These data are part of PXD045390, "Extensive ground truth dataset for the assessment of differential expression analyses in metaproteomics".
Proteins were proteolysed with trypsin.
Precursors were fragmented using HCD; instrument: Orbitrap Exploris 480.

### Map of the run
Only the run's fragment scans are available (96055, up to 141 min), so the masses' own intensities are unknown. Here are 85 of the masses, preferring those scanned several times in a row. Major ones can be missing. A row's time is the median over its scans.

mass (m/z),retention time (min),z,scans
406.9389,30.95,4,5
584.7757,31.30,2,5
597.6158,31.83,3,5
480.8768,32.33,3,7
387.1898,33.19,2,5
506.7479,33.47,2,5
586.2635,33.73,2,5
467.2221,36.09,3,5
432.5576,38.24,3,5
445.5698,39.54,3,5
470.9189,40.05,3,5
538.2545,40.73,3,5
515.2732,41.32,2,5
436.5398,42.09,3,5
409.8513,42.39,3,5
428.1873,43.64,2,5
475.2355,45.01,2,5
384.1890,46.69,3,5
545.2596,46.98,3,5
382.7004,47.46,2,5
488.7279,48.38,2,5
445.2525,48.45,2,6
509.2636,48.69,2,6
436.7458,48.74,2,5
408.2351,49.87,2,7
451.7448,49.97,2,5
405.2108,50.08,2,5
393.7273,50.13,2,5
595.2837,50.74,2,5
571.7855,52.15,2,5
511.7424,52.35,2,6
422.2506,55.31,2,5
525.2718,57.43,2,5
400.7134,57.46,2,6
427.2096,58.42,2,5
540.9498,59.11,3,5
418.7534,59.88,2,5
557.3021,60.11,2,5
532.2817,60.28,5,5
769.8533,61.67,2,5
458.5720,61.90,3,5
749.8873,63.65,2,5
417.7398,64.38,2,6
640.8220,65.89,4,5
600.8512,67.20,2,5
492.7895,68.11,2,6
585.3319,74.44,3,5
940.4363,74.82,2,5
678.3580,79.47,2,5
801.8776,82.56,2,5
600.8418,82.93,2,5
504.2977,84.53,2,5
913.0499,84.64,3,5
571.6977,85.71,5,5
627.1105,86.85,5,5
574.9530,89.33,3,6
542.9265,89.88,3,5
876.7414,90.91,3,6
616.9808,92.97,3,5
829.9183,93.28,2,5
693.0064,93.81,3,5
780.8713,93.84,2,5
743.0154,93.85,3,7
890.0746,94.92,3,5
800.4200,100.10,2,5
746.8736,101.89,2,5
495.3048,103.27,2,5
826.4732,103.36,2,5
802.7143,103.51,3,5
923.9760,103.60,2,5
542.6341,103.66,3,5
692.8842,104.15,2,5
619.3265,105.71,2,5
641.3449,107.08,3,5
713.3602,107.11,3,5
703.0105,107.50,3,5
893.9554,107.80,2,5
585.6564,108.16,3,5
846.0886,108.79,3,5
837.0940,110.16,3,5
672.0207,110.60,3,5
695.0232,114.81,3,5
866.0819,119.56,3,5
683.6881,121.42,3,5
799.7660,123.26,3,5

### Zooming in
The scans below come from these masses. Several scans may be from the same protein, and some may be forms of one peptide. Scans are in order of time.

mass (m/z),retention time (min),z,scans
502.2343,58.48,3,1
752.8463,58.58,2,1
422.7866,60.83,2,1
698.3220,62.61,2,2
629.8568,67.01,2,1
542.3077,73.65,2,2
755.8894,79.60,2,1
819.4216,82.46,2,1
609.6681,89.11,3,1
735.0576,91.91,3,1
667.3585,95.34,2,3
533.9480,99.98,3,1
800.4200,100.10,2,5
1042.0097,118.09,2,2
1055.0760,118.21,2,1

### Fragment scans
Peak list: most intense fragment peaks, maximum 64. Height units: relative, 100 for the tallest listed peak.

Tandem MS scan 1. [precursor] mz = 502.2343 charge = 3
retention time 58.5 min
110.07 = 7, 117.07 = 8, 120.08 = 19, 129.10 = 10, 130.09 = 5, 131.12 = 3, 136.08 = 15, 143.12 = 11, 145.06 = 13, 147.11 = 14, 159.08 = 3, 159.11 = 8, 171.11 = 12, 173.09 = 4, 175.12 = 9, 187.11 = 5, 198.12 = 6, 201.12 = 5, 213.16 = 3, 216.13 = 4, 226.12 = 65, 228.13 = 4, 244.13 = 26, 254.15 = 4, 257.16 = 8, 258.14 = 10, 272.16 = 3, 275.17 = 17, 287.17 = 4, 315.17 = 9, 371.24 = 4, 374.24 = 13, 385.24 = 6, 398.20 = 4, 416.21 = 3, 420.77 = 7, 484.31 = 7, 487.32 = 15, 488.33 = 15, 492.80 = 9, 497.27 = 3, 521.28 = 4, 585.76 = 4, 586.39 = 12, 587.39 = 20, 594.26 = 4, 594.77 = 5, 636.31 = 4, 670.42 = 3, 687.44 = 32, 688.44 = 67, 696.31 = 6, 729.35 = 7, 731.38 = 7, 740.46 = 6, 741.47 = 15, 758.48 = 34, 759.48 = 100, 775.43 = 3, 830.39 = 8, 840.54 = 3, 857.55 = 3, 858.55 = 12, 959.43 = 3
Candidates, best first:
- LGFNNEGHDAAFGR	0.90
From: Dihydroorotate dehydrogenase (quinone) (pyrD, Q1MLT8, Rhizobium johnstonii)
Interpreted peaks:
175.12 y(1) +R
521.28 y(5)
636.31 y(6) +D
830.39 y(8) +GH
959.43 y(9) +E
594.26 y(11)^2 +NN
696.31 y(13)^2 +GF
171.11 b(2) +LG
143.12 a(2)
110.07 Imm-H
120.08 Imm-F
594.77 y(11)^2 iso1
Probably co-isolated: GSVATVLVQK/2 at m/z 501.30, with b(2) 145.06, y(1) 147.11, b(3) 244.13, y(2) 275.17, b(4) 315.17, y(3) 374.24, b(5) 416.21, y(4) 487.32, y(5) 586.39, y(6) 687.44, y(7) 758.48, y(8) 857.55

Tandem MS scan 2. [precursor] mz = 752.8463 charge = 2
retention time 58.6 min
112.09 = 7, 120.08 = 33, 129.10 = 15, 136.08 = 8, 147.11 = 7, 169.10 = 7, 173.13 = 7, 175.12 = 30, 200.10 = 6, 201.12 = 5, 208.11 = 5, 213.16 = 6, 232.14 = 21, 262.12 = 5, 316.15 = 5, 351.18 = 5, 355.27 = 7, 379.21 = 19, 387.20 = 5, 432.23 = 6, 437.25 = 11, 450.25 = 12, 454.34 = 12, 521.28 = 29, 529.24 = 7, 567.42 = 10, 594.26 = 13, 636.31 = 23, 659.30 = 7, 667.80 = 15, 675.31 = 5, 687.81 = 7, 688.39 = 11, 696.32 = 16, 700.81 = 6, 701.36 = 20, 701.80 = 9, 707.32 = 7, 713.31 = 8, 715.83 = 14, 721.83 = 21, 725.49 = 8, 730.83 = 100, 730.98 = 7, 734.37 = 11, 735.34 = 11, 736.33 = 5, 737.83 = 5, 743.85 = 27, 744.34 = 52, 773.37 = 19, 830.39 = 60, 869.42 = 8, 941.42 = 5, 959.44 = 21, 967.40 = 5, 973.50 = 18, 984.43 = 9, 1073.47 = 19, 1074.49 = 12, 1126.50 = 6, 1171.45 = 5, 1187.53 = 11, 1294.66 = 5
Same neutral mass as scan 1, in a different charge state and at about the same time. The peaks in common include scan 1's y(1), y(5), y(6), y(8), y(9), y(11)^2 and y(13)^2.
Candidates, best first:
- LGFNNEGHDAAFGR	0.99
From: Dihydroorotate dehydrogenase (quinone) (pyrD, Q1MLT8, Rhizobium johnstonii)
Interpreted peaks:
175.12 y(1) +R
232.14 y(2) +G
379.21 y(3) +F
450.25 y(4) +A
521.28 y(5) +A
636.31 y(6) +D
773.37 y(7) +H
830.39 y(8) +G
959.44 y(9) +E
1073.47 y(10) +N
1187.53 y(11) +N
594.26 y(11)^2
667.80 y(12)^2 +F
696.32 y(13)^2 +G
432.23 b(4)
675.31 b(6) +NE
984.43 b(9) +GHD
1126.50 b(11) +AA
941.42 y(9)-18
659.30 y(12)-17^2
529.24 b(5)-17
967.40 b(9)-17
743.85 precursor-18^2
744.34 precursor-17^2
262.12 int FN
112.09 Imm-R-17
120.08 Imm-F

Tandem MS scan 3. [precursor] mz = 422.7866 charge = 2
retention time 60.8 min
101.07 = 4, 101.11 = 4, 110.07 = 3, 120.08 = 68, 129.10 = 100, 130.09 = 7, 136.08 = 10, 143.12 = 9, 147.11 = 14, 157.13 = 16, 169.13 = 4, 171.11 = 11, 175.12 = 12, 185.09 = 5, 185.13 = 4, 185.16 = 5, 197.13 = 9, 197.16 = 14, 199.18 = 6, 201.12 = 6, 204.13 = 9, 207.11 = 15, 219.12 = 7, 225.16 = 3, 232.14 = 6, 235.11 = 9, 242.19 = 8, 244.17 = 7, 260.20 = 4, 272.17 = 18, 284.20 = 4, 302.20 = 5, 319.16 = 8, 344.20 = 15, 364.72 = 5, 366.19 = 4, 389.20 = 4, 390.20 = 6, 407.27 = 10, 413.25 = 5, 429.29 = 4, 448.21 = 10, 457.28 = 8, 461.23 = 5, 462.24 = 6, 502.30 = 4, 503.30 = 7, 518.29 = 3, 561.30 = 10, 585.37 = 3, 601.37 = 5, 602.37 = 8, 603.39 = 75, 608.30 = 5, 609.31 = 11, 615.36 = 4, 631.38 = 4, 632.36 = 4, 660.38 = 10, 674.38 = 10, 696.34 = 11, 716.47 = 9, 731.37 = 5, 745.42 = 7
Candidates, best first:
- KIPVFLK	0.95
From: Dihydroorotate dehydrogenase (quinone) (pyrD, Q1MLT8, Rhizobium johnstonii)
Interpreted peaks:
147.11 y(1) +K
260.20 y(2) +L
407.27 y(3) +F
603.39 y(5) +PV
302.20 y(5)^2
716.47 y(6) +I
242.19 b(2) +KI
585.37 b(5) +PVF
129.10 y(1)-18
130.09 y(1)-17
225.16 b(2)-17
101.11 a(1)
344.20 int PVF
457.28 int IPVF
120.08 Imm-F

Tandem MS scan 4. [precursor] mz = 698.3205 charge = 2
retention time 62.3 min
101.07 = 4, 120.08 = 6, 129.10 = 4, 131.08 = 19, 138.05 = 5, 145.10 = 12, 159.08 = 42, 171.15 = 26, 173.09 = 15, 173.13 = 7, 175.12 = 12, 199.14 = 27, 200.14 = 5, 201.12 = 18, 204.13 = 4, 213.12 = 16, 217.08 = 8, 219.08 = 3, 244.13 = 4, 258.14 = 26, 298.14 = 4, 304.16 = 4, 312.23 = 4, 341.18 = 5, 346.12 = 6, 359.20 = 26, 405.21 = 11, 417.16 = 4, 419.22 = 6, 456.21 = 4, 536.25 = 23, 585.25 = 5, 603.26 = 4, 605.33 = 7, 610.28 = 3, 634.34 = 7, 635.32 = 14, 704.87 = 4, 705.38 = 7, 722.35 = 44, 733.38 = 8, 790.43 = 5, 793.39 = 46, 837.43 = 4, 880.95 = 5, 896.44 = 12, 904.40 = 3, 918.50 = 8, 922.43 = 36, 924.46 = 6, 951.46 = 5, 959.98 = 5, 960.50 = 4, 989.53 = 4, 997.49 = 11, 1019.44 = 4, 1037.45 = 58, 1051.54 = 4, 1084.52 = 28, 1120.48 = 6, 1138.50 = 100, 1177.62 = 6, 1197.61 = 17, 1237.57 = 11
Candidates, best first:
- SAVTDEASVMTER	0.99
From: Conserved hypothetical exported protein (RL2491, Q1MGE4, Rhizobium johnstonii)
Interpreted peaks:
175.12 y(1) +R
304.16 y(2) +E
405.21 y(3) +T
536.25 y(4) +M
635.32 y(5) +V
722.35 y(6) +S
793.39 y(7) +A
922.43 y(8) +E
1037.45 y(9) +D
1138.50 y(10) +T
1237.57 y(11) +V
159.08 b(2) +SA
258.14 b(3) +V
603.26 b(6) +TDE
1019.44 y(9)-18
610.28 y(11)-18^2
341.18 b(4)-18
456.21 b(5)-18
585.25 b(6)-18
131.08 a(2)
173.13 int VT-28
201.12 int VT
217.08 int TD
346.12 int TDE
Probably co-isolated: VVISTYQSVSGAGK/2 at m/z 698.38, with b(2) 199.14, y(2) 204.13, b(3) 312.23, y(5) 419.22, y(7) 605.33, y(8) 733.38, y(9) 896.44, y(10) 997.49, y(11) 1084.52, y(12) 1197.61

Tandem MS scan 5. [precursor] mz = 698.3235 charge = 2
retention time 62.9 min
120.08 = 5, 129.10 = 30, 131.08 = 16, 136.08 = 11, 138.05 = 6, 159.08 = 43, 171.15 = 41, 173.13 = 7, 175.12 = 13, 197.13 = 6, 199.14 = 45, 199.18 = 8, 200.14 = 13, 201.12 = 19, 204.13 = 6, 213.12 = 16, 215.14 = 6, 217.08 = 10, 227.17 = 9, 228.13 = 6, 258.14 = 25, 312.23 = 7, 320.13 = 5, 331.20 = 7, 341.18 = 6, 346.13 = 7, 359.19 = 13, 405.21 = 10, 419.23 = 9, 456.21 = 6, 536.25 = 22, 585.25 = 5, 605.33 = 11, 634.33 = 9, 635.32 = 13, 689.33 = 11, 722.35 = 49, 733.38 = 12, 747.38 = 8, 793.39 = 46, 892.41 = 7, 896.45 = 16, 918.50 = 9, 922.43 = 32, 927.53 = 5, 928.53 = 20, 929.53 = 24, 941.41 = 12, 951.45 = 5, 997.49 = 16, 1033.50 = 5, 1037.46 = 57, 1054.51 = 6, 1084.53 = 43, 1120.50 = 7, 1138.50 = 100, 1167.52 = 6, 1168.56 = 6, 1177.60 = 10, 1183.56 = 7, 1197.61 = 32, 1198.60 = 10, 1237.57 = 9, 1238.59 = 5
The same precursor as scan 4. The peaks in common include that scan's y(4), y(5), y(6), y(7), y(8), y(9), y(10) and y(11).
Candidates, best first:
- SAVTDEASVMTER	0.99
From: Conserved hypothetical exported protein (RL2491, Q1MGE4, Rhizobium johnstonii)
Interpreted peaks:
175.12 y(1) +R
405.21 y(3) +TE
536.25 y(4) +M
635.32 y(5) +V
722.35 y(6) +S
793.39 y(7) +A
922.43 y(8) +E
1037.46 y(9) +D
1138.50 y(10) +T
1237.57 y(11) +V
159.08 b(2) +SA
258.14 b(3) +V
359.19 b(4) +T
1120.50 y(10)-18
341.18 b(4)-18
456.21 b(5)-18
585.25 b(6)-18
131.08 a(2)
173.13 int VT-28
201.12 int VT
217.08 int TD
346.13 int TDE
Probably co-isolated: VVISTYQSVSGAGK/2 at m/z 698.38, with b(2) 199.14, y(2) 204.13, b(3) 312.23, y(5) 419.23, y(7) 605.33, y(8) 733.38, y(9) 896.45, y(10) 997.49, y(11) 1084.53, y(12) 1197.61

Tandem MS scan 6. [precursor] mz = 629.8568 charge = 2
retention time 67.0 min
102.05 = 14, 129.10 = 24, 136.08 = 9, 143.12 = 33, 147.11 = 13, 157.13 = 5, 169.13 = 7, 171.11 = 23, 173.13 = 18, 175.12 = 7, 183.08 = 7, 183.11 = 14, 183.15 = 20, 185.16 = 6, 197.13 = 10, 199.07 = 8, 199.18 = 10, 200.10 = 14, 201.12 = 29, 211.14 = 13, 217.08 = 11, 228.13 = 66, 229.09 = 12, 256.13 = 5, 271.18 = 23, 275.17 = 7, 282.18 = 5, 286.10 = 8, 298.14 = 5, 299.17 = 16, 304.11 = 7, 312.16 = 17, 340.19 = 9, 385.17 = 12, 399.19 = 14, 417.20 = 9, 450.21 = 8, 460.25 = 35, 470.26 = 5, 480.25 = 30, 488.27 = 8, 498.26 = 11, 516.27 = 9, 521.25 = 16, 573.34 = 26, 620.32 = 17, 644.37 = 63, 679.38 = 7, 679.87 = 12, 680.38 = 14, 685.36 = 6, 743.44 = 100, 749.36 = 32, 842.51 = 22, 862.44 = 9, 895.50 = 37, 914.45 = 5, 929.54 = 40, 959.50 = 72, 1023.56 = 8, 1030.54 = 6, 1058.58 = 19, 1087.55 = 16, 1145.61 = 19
Candidates, best first:
- LSESVVALGQGAK	0.99
From: Conserved hypothetical exported protein (RL2491, Q1MGE4, Rhizobium johnstonii)
Interpreted peaks:
147.11 y(1) +K
275.17 y(3) +GA
460.25 y(5) +GQ
573.34 y(6) +L
644.37 y(7) +A
743.44 y(8) +V
842.51 y(9) +V
929.54 y(10) +S
1058.58 y(11) +E
1145.61 y(12) +S
201.12 b(2) +LS
417.20 b(4) +ES
516.27 b(5) +V
129.10 y(1)-18
183.11 b(2)-18
312.16 b(3)-18
399.19 b(4)-18
498.26 b(5)-18
173.13 a(2)
488.27 a(5)
199.07 int SE-18
217.08 int SE
286.10 int SES-18
304.11 int SES
102.05 Imm-E
Probably co-isolated: AVGAPIEVAGM[Oxidation]AR/2 at m/z 629.34, with b(2) 171.11, y(1) 175.12, b(3) 228.13, b(4) 299.17, y(4) 450.21, y(5) 521.25, y(6) 620.32, y(7) 749.36, y(8) 862.44, y(9) 959.50, y(10) 1030.54, y(11) 1087.55

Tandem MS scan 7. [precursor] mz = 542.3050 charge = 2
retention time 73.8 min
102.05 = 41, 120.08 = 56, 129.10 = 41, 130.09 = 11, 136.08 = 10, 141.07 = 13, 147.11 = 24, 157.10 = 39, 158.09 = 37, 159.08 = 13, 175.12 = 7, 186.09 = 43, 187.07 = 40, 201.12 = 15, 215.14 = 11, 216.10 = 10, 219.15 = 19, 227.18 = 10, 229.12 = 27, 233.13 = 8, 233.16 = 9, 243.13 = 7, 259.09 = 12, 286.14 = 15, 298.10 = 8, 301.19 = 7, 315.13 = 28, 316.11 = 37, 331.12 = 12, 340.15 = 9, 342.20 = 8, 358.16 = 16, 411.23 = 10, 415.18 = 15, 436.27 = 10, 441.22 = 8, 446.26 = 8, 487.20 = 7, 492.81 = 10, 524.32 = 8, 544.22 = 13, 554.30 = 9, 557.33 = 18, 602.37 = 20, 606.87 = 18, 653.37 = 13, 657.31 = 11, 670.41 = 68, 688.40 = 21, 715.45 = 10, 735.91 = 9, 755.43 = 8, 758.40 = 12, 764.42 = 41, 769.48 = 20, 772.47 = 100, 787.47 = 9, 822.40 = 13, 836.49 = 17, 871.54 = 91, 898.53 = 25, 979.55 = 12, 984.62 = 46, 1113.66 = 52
Candidates, best first:
- NAEVPEALLK	0.90
From: Dihydroorotate dehydrogenase (quinone) (pyrD, Q1MLT8, Rhizobium johnstonii)
Interpreted peaks:
147.11 y(1) +K
670.41 y(6)
769.48 y(7) +V
898.53 y(8) +E
186.09 b(2) +NA
315.13 b(3) +E
129.10 y(1)-18
130.09 y(1)-17
298.10 b(3)-17
158.09 a(2)
102.05 Imm-E
Probably co-isolated: VGEEVEIVGIRPTTK/3 at m/z 542.97, with b(2) 157.10, b(3) 286.14, b(4) 415.18, y(5) 602.37, y(6) 715.45, y(7) 772.47, y(8) 871.54, y(9) 984.62, y(10) 1113.66

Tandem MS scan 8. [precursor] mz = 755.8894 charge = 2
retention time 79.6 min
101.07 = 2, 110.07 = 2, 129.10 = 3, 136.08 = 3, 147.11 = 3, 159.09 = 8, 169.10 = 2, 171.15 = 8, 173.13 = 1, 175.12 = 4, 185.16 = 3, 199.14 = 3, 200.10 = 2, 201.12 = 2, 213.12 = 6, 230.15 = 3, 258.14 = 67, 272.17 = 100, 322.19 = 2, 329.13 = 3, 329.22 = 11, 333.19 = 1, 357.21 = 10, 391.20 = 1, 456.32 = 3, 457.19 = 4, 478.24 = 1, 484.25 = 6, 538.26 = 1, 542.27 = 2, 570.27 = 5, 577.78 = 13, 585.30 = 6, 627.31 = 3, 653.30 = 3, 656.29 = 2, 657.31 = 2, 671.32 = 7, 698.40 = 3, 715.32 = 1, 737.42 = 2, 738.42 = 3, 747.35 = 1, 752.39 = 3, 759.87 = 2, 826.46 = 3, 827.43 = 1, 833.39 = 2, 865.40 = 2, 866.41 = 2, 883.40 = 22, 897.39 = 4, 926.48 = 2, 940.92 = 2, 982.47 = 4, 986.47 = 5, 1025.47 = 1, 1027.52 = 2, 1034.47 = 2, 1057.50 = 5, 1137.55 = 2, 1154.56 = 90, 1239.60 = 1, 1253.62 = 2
Candidates, best first:
- SGLVPAC[Carbamidomethyl]QLTPDPR	0.50
- SGLVPAC[Carbamidomethyl]QITPDPR	0.50
The I/L forms fit the peaks equally well.
From: Dihydroorotate dehydrogenase (quinone) (pyrD, Q1MLT8, Rhizobium johnstonii)
Interpreted peaks (top candidate):
175.12 y(1) +R
272.17 y(2) +P
484.25 y(4) +PD
585.30 y(5) +T
986.47 y(8) +C[Carbamidomethyl]QL
1057.50 y(9) +A
1154.56 y(10) +P
577.78 y(10)^2
1253.62 y(11) +V
627.31 y(11)^2
258.14 b(3) +SGL
357.21 b(4) +V
926.48 b(9)
1027.52 b(10) +T
1239.60 b(12) +PD
230.15 a(3)
329.22 a(4)
169.10 int PA
457.19 int PAC[Carbamidomethyl]Q
570.27 int PAC[Carbamidomethyl]QL
671.32 int PAC[Carbamidomethyl]QLT
101.07 Imm-Q

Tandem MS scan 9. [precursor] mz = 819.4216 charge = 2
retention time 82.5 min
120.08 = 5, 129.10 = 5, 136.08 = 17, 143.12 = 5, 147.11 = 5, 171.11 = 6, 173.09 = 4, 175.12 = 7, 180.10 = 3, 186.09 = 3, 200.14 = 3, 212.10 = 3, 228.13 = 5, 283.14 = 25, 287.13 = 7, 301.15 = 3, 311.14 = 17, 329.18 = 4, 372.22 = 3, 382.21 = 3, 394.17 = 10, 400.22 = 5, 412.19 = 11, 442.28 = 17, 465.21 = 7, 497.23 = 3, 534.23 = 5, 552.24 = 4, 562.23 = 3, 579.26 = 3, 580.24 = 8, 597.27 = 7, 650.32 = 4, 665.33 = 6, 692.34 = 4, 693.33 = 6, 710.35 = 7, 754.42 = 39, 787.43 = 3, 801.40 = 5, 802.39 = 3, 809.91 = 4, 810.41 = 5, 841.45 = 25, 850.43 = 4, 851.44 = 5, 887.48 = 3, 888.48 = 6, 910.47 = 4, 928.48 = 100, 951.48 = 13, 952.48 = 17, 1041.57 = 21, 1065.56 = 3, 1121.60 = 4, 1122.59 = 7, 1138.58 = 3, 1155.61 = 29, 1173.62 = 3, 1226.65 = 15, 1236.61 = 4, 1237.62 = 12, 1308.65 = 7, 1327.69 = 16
Candidates, best first:
- YFTANISSPNTPGLR	0.99
From: Dihydroorotate dehydrogenase (quinone) (pyrD, Q1MLT8, Rhizobium johnstonii)
Interpreted peaks:
175.12 y(1) +R
442.28 y(4) +PGL
754.42 y(7) +PNT
841.45 y(8) +S
928.48 y(9) +S
1041.57 y(10) +I
1155.61 y(11) +N
1226.65 y(12) +A
1327.69 y(13) +T
311.14 b(2) +YF
412.19 b(3) +T
597.27 b(5) +AN
710.35 b(6) +I
910.47 y(9)-18
1138.58 y(11)-17
394.17 b(3)-18
465.21 b(4)-18
579.26 b(5)-18
580.24 b(5)-17
692.34 b(6)-18
693.33 b(6)-17
283.14 a(2)
810.41 precursor-18^2
173.09 int TA
186.09 int AN
212.10 int PN
287.13 int TAN
120.08 Imm-F
136.08 Imm-Y
Probably co-isolated: VAGTADGITSLQM[Oxidation]DIK/2 at m/z 818.42, with y(1) 147.11, b(2) 171.11, b(3) 228.13, b(4) 329.18, b(5) 400.22, y(5) 650.32, y(7) 850.43, y(8) 951.48, y(11) 1236.61

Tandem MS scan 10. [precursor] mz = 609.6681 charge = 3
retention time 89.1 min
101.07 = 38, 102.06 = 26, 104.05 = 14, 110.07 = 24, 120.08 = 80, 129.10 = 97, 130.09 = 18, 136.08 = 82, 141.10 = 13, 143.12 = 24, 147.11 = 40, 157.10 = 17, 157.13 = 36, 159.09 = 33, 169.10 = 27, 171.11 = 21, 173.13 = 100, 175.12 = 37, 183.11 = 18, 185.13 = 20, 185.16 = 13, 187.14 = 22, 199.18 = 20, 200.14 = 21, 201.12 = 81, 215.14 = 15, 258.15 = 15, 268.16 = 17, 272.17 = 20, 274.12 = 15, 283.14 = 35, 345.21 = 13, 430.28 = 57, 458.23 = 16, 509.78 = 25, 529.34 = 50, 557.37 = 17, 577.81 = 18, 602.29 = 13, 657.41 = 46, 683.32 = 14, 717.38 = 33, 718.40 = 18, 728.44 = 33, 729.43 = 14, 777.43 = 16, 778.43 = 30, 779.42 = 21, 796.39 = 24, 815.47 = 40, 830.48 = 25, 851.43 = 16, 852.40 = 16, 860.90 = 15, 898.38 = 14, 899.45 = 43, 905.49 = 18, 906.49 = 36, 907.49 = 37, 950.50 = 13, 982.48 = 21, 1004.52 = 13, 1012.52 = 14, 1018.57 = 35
Candidates, best first:
- VKADIAADDLSAQVAALR	0.90
From: Conserved hypothetical exported protein (RL2491, Q1MGE4, Rhizobium johnstonii)
Interpreted peaks:
175.12 y(1) +R
430.28 y(4) +AAL
529.34 y(5) +V
657.41 y(6) +Q
728.44 y(7) +A
815.47 y(8) +S
899.45 b(9)
1012.52 b(10) +L
141.10 b(3)-18^2
101.07 Imm-Q

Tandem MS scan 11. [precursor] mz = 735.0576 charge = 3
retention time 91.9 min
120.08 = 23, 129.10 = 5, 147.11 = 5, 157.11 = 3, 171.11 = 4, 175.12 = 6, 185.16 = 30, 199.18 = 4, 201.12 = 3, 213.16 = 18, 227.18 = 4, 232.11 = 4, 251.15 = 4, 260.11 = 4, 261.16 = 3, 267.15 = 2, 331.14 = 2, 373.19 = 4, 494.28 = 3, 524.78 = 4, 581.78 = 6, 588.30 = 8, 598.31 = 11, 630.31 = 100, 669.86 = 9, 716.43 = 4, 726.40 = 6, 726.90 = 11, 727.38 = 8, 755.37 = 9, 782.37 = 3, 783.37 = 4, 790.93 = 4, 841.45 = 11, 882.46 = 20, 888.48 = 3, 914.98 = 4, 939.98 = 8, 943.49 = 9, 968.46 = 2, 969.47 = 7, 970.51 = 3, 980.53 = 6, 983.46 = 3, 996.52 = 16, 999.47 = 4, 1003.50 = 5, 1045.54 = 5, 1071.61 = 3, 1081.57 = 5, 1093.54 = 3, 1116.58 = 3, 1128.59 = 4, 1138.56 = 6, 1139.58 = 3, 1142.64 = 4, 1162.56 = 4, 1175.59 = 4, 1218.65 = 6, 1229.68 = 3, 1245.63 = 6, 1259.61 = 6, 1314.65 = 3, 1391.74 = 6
Candidates, best first:
- LGFGFTEIGTVTPKPQSGNPR	0.99
From: Dihydroorotate dehydrogenase (quinone) (pyrD, Q1MLT8, Rhizobium johnstonii)
Interpreted peaks:
175.12 y(1) +R
980.53 y(9)
1081.57 y(10) +T
669.86 y(13)^2 +GTV
726.40 y(14)^2 +I
790.93 y(15)^2 +E
841.45 y(16)^2 +T
914.98 y(17)^2 +F
943.49 y(18)^2 +G
1045.54 y(20)^2 +GF
171.11 b(2) +LG
157.11 y(1)-18
120.08 Imm-F

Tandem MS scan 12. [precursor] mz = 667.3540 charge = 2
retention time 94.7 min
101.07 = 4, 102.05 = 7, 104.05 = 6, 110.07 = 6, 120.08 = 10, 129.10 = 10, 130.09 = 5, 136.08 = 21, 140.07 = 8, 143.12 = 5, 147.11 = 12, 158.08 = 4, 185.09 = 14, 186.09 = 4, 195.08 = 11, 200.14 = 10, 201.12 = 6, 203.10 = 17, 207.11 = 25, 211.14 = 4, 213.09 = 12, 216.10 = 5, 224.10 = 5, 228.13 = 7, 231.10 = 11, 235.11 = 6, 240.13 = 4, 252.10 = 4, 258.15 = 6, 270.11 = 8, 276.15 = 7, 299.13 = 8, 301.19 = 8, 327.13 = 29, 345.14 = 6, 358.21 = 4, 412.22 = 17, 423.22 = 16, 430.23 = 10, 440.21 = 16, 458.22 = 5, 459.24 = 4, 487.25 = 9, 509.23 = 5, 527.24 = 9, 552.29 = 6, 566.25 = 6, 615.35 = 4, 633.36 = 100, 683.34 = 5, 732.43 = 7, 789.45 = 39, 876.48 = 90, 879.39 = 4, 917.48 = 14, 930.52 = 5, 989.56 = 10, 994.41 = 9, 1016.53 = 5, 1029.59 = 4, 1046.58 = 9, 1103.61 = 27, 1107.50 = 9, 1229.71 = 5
Candidates, best first:
- ETGGLSGVPLFEK	0.99
From: Dihydroorotate dehydrogenase (quinone) (pyrD, Q1MLT8, Rhizobium johnstonii)
Interpreted peaks:
147.11 y(1) +K
276.15 y(2) +E
423.22 y(3) +F
633.36 y(5) +PL
732.43 y(6) +V
789.45 y(7) +G
876.48 y(8) +S
989.56 y(9) +L
1046.58 y(10) +G
1103.61 y(11) +G
231.10 b(2) +ET
345.14 b(4) +GG
458.22 b(5) +L
129.10 y(1)-18
130.09 y(1)-17
258.15 y(2)-18
615.35 y(5)-18
430.23 y(8)-17^2
213.09 b(2)-18
270.11 b(3)-18
327.13 b(4)-18
440.21 b(5)-18
527.24 b(6)-18
683.34 b(8)-18
102.05 a(1)
203.10 a(2)
201.12 int LS
211.14 int PL
216.10 int TGG
228.13 int GGL
487.25 int PLFE
120.08 Imm-F

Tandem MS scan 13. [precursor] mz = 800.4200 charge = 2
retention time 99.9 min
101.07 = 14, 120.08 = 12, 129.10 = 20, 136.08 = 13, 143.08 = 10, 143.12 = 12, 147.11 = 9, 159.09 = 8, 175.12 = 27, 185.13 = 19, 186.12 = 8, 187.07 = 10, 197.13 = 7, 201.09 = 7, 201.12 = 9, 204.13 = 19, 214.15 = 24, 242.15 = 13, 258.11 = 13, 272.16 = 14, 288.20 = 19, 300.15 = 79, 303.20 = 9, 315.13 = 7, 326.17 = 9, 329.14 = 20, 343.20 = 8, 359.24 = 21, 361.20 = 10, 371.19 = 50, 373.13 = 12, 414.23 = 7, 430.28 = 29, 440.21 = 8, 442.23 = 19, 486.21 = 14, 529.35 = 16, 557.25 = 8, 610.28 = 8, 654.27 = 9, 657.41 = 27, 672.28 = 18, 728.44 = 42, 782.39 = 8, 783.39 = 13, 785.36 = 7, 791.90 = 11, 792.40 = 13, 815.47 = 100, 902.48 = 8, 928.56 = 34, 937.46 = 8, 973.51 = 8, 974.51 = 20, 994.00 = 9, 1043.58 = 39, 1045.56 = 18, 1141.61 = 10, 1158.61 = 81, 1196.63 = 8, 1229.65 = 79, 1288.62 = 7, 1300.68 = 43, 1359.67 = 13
Relative to scan 10, this peptide measures about 227.16 Da lighter. Shared peaks include scan 10's y(1), y(4), y(5), y(6), y(7) and y(8). Shifted by that mass: that scan's b(9) to 672.28 (b(7) here), b(10) to 785.36 (b(8) here).
Candidates, best first:
- ADIAADDLSAQVAALR	0.99
From: Conserved hypothetical exported protein (RL2491, Q1MGE4, Rhizobium johnstonii)
Interpreted peaks:
175.12 y(1) +R
288.20 y(2) +L
359.24 y(3) +A
430.28 y(4) +A
529.35 y(5) +V
657.41 y(6) +Q
728.44 y(7) +A
815.47 y(8) +S
928.56 y(9) +L
1043.58 y(10) +D
1158.61 y(11) +D
1229.65 y(12) +A
1300.68 y(13) +A
187.07 b(2) +AD
300.15 b(3) +I
371.19 b(4) +A
442.23 b(5) +A
557.25 b(6) +D
672.28 b(7) +D
785.36 b(8) +L
654.27 b(7)-18
272.16 a(3)
343.20 a(4)
414.23 a(5)
791.90 precursor-17^2
143.08 int AA
185.13 int IA
201.12 int LS
242.15 int VAA
258.11 int AAD
373.13 int AADD
101.07 Imm-Q
792.40 precursor-17^2 iso1

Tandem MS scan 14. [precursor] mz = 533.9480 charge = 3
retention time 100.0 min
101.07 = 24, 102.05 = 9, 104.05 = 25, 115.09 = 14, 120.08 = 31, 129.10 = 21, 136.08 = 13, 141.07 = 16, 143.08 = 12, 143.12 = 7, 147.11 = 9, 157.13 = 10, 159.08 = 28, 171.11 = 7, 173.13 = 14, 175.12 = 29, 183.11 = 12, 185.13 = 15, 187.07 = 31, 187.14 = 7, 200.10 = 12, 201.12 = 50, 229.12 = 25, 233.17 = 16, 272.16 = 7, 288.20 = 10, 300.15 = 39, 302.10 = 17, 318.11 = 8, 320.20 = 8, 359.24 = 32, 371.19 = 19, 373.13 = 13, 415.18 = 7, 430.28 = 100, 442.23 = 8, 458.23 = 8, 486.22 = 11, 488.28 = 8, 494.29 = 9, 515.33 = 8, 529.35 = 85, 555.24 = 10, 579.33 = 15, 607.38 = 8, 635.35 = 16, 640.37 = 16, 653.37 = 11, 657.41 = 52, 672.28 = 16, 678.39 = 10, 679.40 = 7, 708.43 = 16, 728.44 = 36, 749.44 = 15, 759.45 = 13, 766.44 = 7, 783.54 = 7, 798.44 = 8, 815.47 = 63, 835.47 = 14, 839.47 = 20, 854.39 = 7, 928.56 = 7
Same neutral mass as scan 13, at another charge and at about the same time. Recurring here: scan 13's y(2), y(3), y(4), y(5), y(6), y(7), y(8) and y(9).
Candidates, best first:
- ADIAADDLSAQVAALR	0.99
From: Conserved hypothetical exported protein (RL2491, Q1MGE4, Rhizobium johnstonii)
Interpreted peaks:
175.12 y(1) +R
288.20 y(2) +L
359.24 y(3) +A
430.28 y(4) +A
529.35 y(5) +V
657.41 y(6) +Q
728.44 y(7) +A
815.47 y(8) +S
928.56 y(9) +L
187.07 b(2) +AD
300.15 b(3) +I
371.19 b(4) +A
442.23 b(5) +A
672.28 b(7) +DD
640.37 y(6)-17
798.44 y(8)-17
854.39 b(9)-18
159.08 a(2)
272.16 a(3)
115.09 int AA-28
143.08 int AA
143.12 int VA-28
157.13 int IA-28
171.11 int VA
173.13 int LS-28
183.11 int LS-18
185.13 int IA
200.10 int AQ
201.12 int LS
229.12 int DI
302.10 int ADD
373.13 int AADD
415.18 int ADDL
101.07 Imm-Q

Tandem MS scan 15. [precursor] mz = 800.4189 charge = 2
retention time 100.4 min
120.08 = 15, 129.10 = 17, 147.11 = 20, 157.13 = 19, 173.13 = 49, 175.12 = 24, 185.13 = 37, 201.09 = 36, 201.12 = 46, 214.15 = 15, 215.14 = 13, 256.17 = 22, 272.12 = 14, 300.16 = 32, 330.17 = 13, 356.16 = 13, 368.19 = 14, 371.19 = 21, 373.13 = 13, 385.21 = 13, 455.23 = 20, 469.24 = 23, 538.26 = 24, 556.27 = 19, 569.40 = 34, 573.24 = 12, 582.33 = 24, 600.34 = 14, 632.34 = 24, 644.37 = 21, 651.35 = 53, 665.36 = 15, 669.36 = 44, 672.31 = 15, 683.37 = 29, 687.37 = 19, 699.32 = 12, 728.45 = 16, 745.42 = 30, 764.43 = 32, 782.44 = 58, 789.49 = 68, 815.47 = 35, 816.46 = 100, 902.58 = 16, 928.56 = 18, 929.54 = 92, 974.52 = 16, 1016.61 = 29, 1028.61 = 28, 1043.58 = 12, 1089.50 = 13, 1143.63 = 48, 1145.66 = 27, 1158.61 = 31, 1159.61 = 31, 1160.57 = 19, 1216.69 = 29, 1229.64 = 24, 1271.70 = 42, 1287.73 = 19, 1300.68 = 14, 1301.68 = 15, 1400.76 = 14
The same neutral mass as scan 14, in a different charge state and at about the same time. The peaks in common include that scan's b(3), b(4), y(1), y(7), y(8) and y(9).
Candidates, best first:
- ADIAADDLSAQVAALR	0.90
From: Conserved hypothetical exported protein (RL2491, Q1MGE4, Rhizobium johnstonii)
Interpreted peaks:
175.12 y(1) +R
728.45 y(7)
815.47 y(8) +S
928.56 y(9) +L
1043.58 y(10) +D
1158.61 y(11) +D
1229.64 y(12) +A
1300.68 y(13) +A
300.16 b(3) +ADI
371.19 b(4) +A
1159.61 y(11) iso1
1301.68 y(13) iso1

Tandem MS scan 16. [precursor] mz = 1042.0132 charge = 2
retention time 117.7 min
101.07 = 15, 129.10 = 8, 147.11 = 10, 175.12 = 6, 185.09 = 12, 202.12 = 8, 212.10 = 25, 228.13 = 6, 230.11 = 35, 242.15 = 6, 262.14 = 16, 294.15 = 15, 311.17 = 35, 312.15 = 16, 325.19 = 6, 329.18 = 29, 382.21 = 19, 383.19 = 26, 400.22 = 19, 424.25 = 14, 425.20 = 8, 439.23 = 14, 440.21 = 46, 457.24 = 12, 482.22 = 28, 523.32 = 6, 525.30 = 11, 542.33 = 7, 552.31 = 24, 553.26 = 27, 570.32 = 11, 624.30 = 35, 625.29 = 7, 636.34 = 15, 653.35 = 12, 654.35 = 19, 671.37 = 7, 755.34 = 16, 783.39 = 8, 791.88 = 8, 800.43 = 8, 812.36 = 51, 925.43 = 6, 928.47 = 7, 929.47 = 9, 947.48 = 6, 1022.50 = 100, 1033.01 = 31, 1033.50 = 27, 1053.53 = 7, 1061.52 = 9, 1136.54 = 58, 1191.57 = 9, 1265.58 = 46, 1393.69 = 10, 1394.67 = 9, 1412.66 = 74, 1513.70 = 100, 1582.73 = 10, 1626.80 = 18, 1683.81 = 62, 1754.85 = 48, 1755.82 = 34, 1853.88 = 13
Candidates, best first:
- QTVAGLTFENPLGMAAGYDK	0.99
From: Dihydroorotate dehydrogenase (quinone) (pyrD, Q1MLT8, Rhizobium johnstonii)
Interpreted peaks:
147.11 y(1) +K
262.14 y(2) +D
425.20 y(3) +Y
482.22 y(4) +G
553.26 y(5) +A
624.30 y(6) +A
755.34 y(7) +M
812.36 y(8) +G
925.43 y(9) +L
1022.50 y(10) +P
1136.54 y(11) +N
1265.58 y(12) +E
1412.66 y(13) +F
1513.70 y(14) +T
1626.80 y(15) +L
1683.81 y(16) +G
1754.85 y(17) +A
1853.88 y(18) +V
230.11 b(2) +QT
329.18 b(3) +V
400.22 b(4) +A
457.24 b(5) +G
570.32 b(6) +L
671.37 b(7) +T
947.48 b(9) +FE
1061.52 b(10) +N
129.10 y(1)-18
212.10 b(2)-18
311.17 b(3)-18
312.15 b(3)-17
382.21 b(4)-18
383.19 b(4)-17
439.23 b(5)-18
440.21 b(5)-17
552.31 b(6)-18
653.35 b(7)-18
654.35 b(7)-17
800.43 b(8)-18
929.47 b(9)-18
101.07 a(1)
202.12 a(2)
542.33 a(6)
1033.01 precursor-18^2
1033.50 precursor-17^2
228.13 int VAG
242.15 int AGL
325.19 int NPL

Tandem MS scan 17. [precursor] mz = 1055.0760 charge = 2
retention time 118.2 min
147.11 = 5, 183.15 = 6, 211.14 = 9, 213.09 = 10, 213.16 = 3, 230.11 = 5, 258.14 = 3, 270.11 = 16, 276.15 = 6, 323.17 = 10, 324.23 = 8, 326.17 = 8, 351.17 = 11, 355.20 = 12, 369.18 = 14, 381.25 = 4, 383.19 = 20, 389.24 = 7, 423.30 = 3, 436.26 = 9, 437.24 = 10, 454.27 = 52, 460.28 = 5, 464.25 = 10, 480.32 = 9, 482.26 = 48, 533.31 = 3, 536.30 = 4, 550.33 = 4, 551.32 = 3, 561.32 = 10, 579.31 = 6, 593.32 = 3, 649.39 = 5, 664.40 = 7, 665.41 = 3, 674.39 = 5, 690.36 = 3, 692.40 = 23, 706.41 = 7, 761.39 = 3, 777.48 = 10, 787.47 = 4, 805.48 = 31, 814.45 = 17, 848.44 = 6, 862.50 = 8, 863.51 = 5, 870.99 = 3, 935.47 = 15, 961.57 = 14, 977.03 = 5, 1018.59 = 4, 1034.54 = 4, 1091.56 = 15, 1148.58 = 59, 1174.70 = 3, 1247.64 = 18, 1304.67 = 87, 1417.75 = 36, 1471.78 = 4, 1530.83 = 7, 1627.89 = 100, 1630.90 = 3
Candidates, best first:
- VGPDLPIIGVGGVSSAETALEK	0.99
From: Dihydroorotate dehydrogenase (quinone) (pyrD, Q1MLT8, Rhizobium johnstonii)
Interpreted peaks:
147.11 y(1) +K
276.15 y(2) +E
389.24 y(3) +L
460.28 y(4) +A
690.36 y(6) +ET
761.39 y(7) +A
848.44 y(8) +S
935.47 y(9) +S
1034.54 y(10) +V
1091.56 y(11) +G
1148.58 y(12) +G
1247.64 y(13) +V
1304.67 y(14) +G
1417.75 y(15) +I
1530.83 y(16) +I
1627.89 y(17) +P
814.45 y(17)^2
870.99 y(18)^2 +L
977.03 y(20)^2 +PD
369.18 b(4)
482.26 b(5) +L
579.31 b(6) +P
692.40 b(7) +I
805.48 b(8) +I
862.50 b(9) +G
961.57 b(10) +V
1018.59 b(11) +G
258.14 y(2)-18
351.17 b(4)-18
464.25 b(5)-18
674.39 b(7)-18
787.47 b(8)-18
454.27 a(5)
551.32 a(6)
664.40 a(7)
777.48 a(8)
183.15 int LP-28
211.14 int LP
213.09 int PD
270.11 int GPD
324.23 int LPI
326.17 int PDL
381.25 int PIIG
383.19 int GPDL
480.32 int PIIGV
649.39 int PDLPII

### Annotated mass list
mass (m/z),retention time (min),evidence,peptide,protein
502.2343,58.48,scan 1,LGFNNEGHDAAFGR,pyrD
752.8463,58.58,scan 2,LGFNNEGHDAAFGR,pyrD
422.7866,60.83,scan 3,KIPVFLK,pyrD
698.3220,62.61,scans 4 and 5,SAVTDEASVMTER,Conserved hypothetical exported protein (Q1MGE4)
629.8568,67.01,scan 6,LSESVVALGQGAK,Conserved hypothetical exported protein (Q1MGE4)
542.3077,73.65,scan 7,NAEVPEALLK,pyrD
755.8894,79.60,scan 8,SGLVPAC[Carbamidomethyl]QLTPDPR (I or L uncertain),pyrD
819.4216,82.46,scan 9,YFTANISSPNTPGLR,pyrD
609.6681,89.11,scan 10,VKADIAADDLSAQVAALR,Conserved hypothetical exported protein (Q1MGE4)
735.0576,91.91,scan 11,LGFGFTEIGTVTPKPQSGNPR,pyrD
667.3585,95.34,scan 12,ETGGLSGVPLFEK,pyrD
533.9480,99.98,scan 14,ADIAADDLSAQVAALR,Conserved hypothetical exported protein (Q1MGE4)
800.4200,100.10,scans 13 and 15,ADIAADDLSAQVAALR,Conserved hypothetical exported protein (Q1MGE4)
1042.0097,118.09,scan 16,QTVAGLTFENPLGMAAGYDK,pyrD
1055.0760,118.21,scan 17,VGPDLPIIGVGGVSSAETALEK,pyrD

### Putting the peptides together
- Scans 1, 2, 3, 7, 8, 9, 11, 12, 16 and 17: 9 peptides of Dihydroorotate dehydrogenase (quinone) (pyrD, Q1MLT8, Rhizobium johnstonii). These scans cover residues 31-44, 47-97, 113-126, 166-180, 209-215, 260-272 and 284-305 of its 362 residues.
- Scans 4, 5, 6, 10, 13, 14 and 15: 4 peptides of Conserved hypothetical exported protein (RL2491, Q1MGE4, Rhizobium johnstonii). These scans cover residues 16-33 and 39-64 of its 93 residues.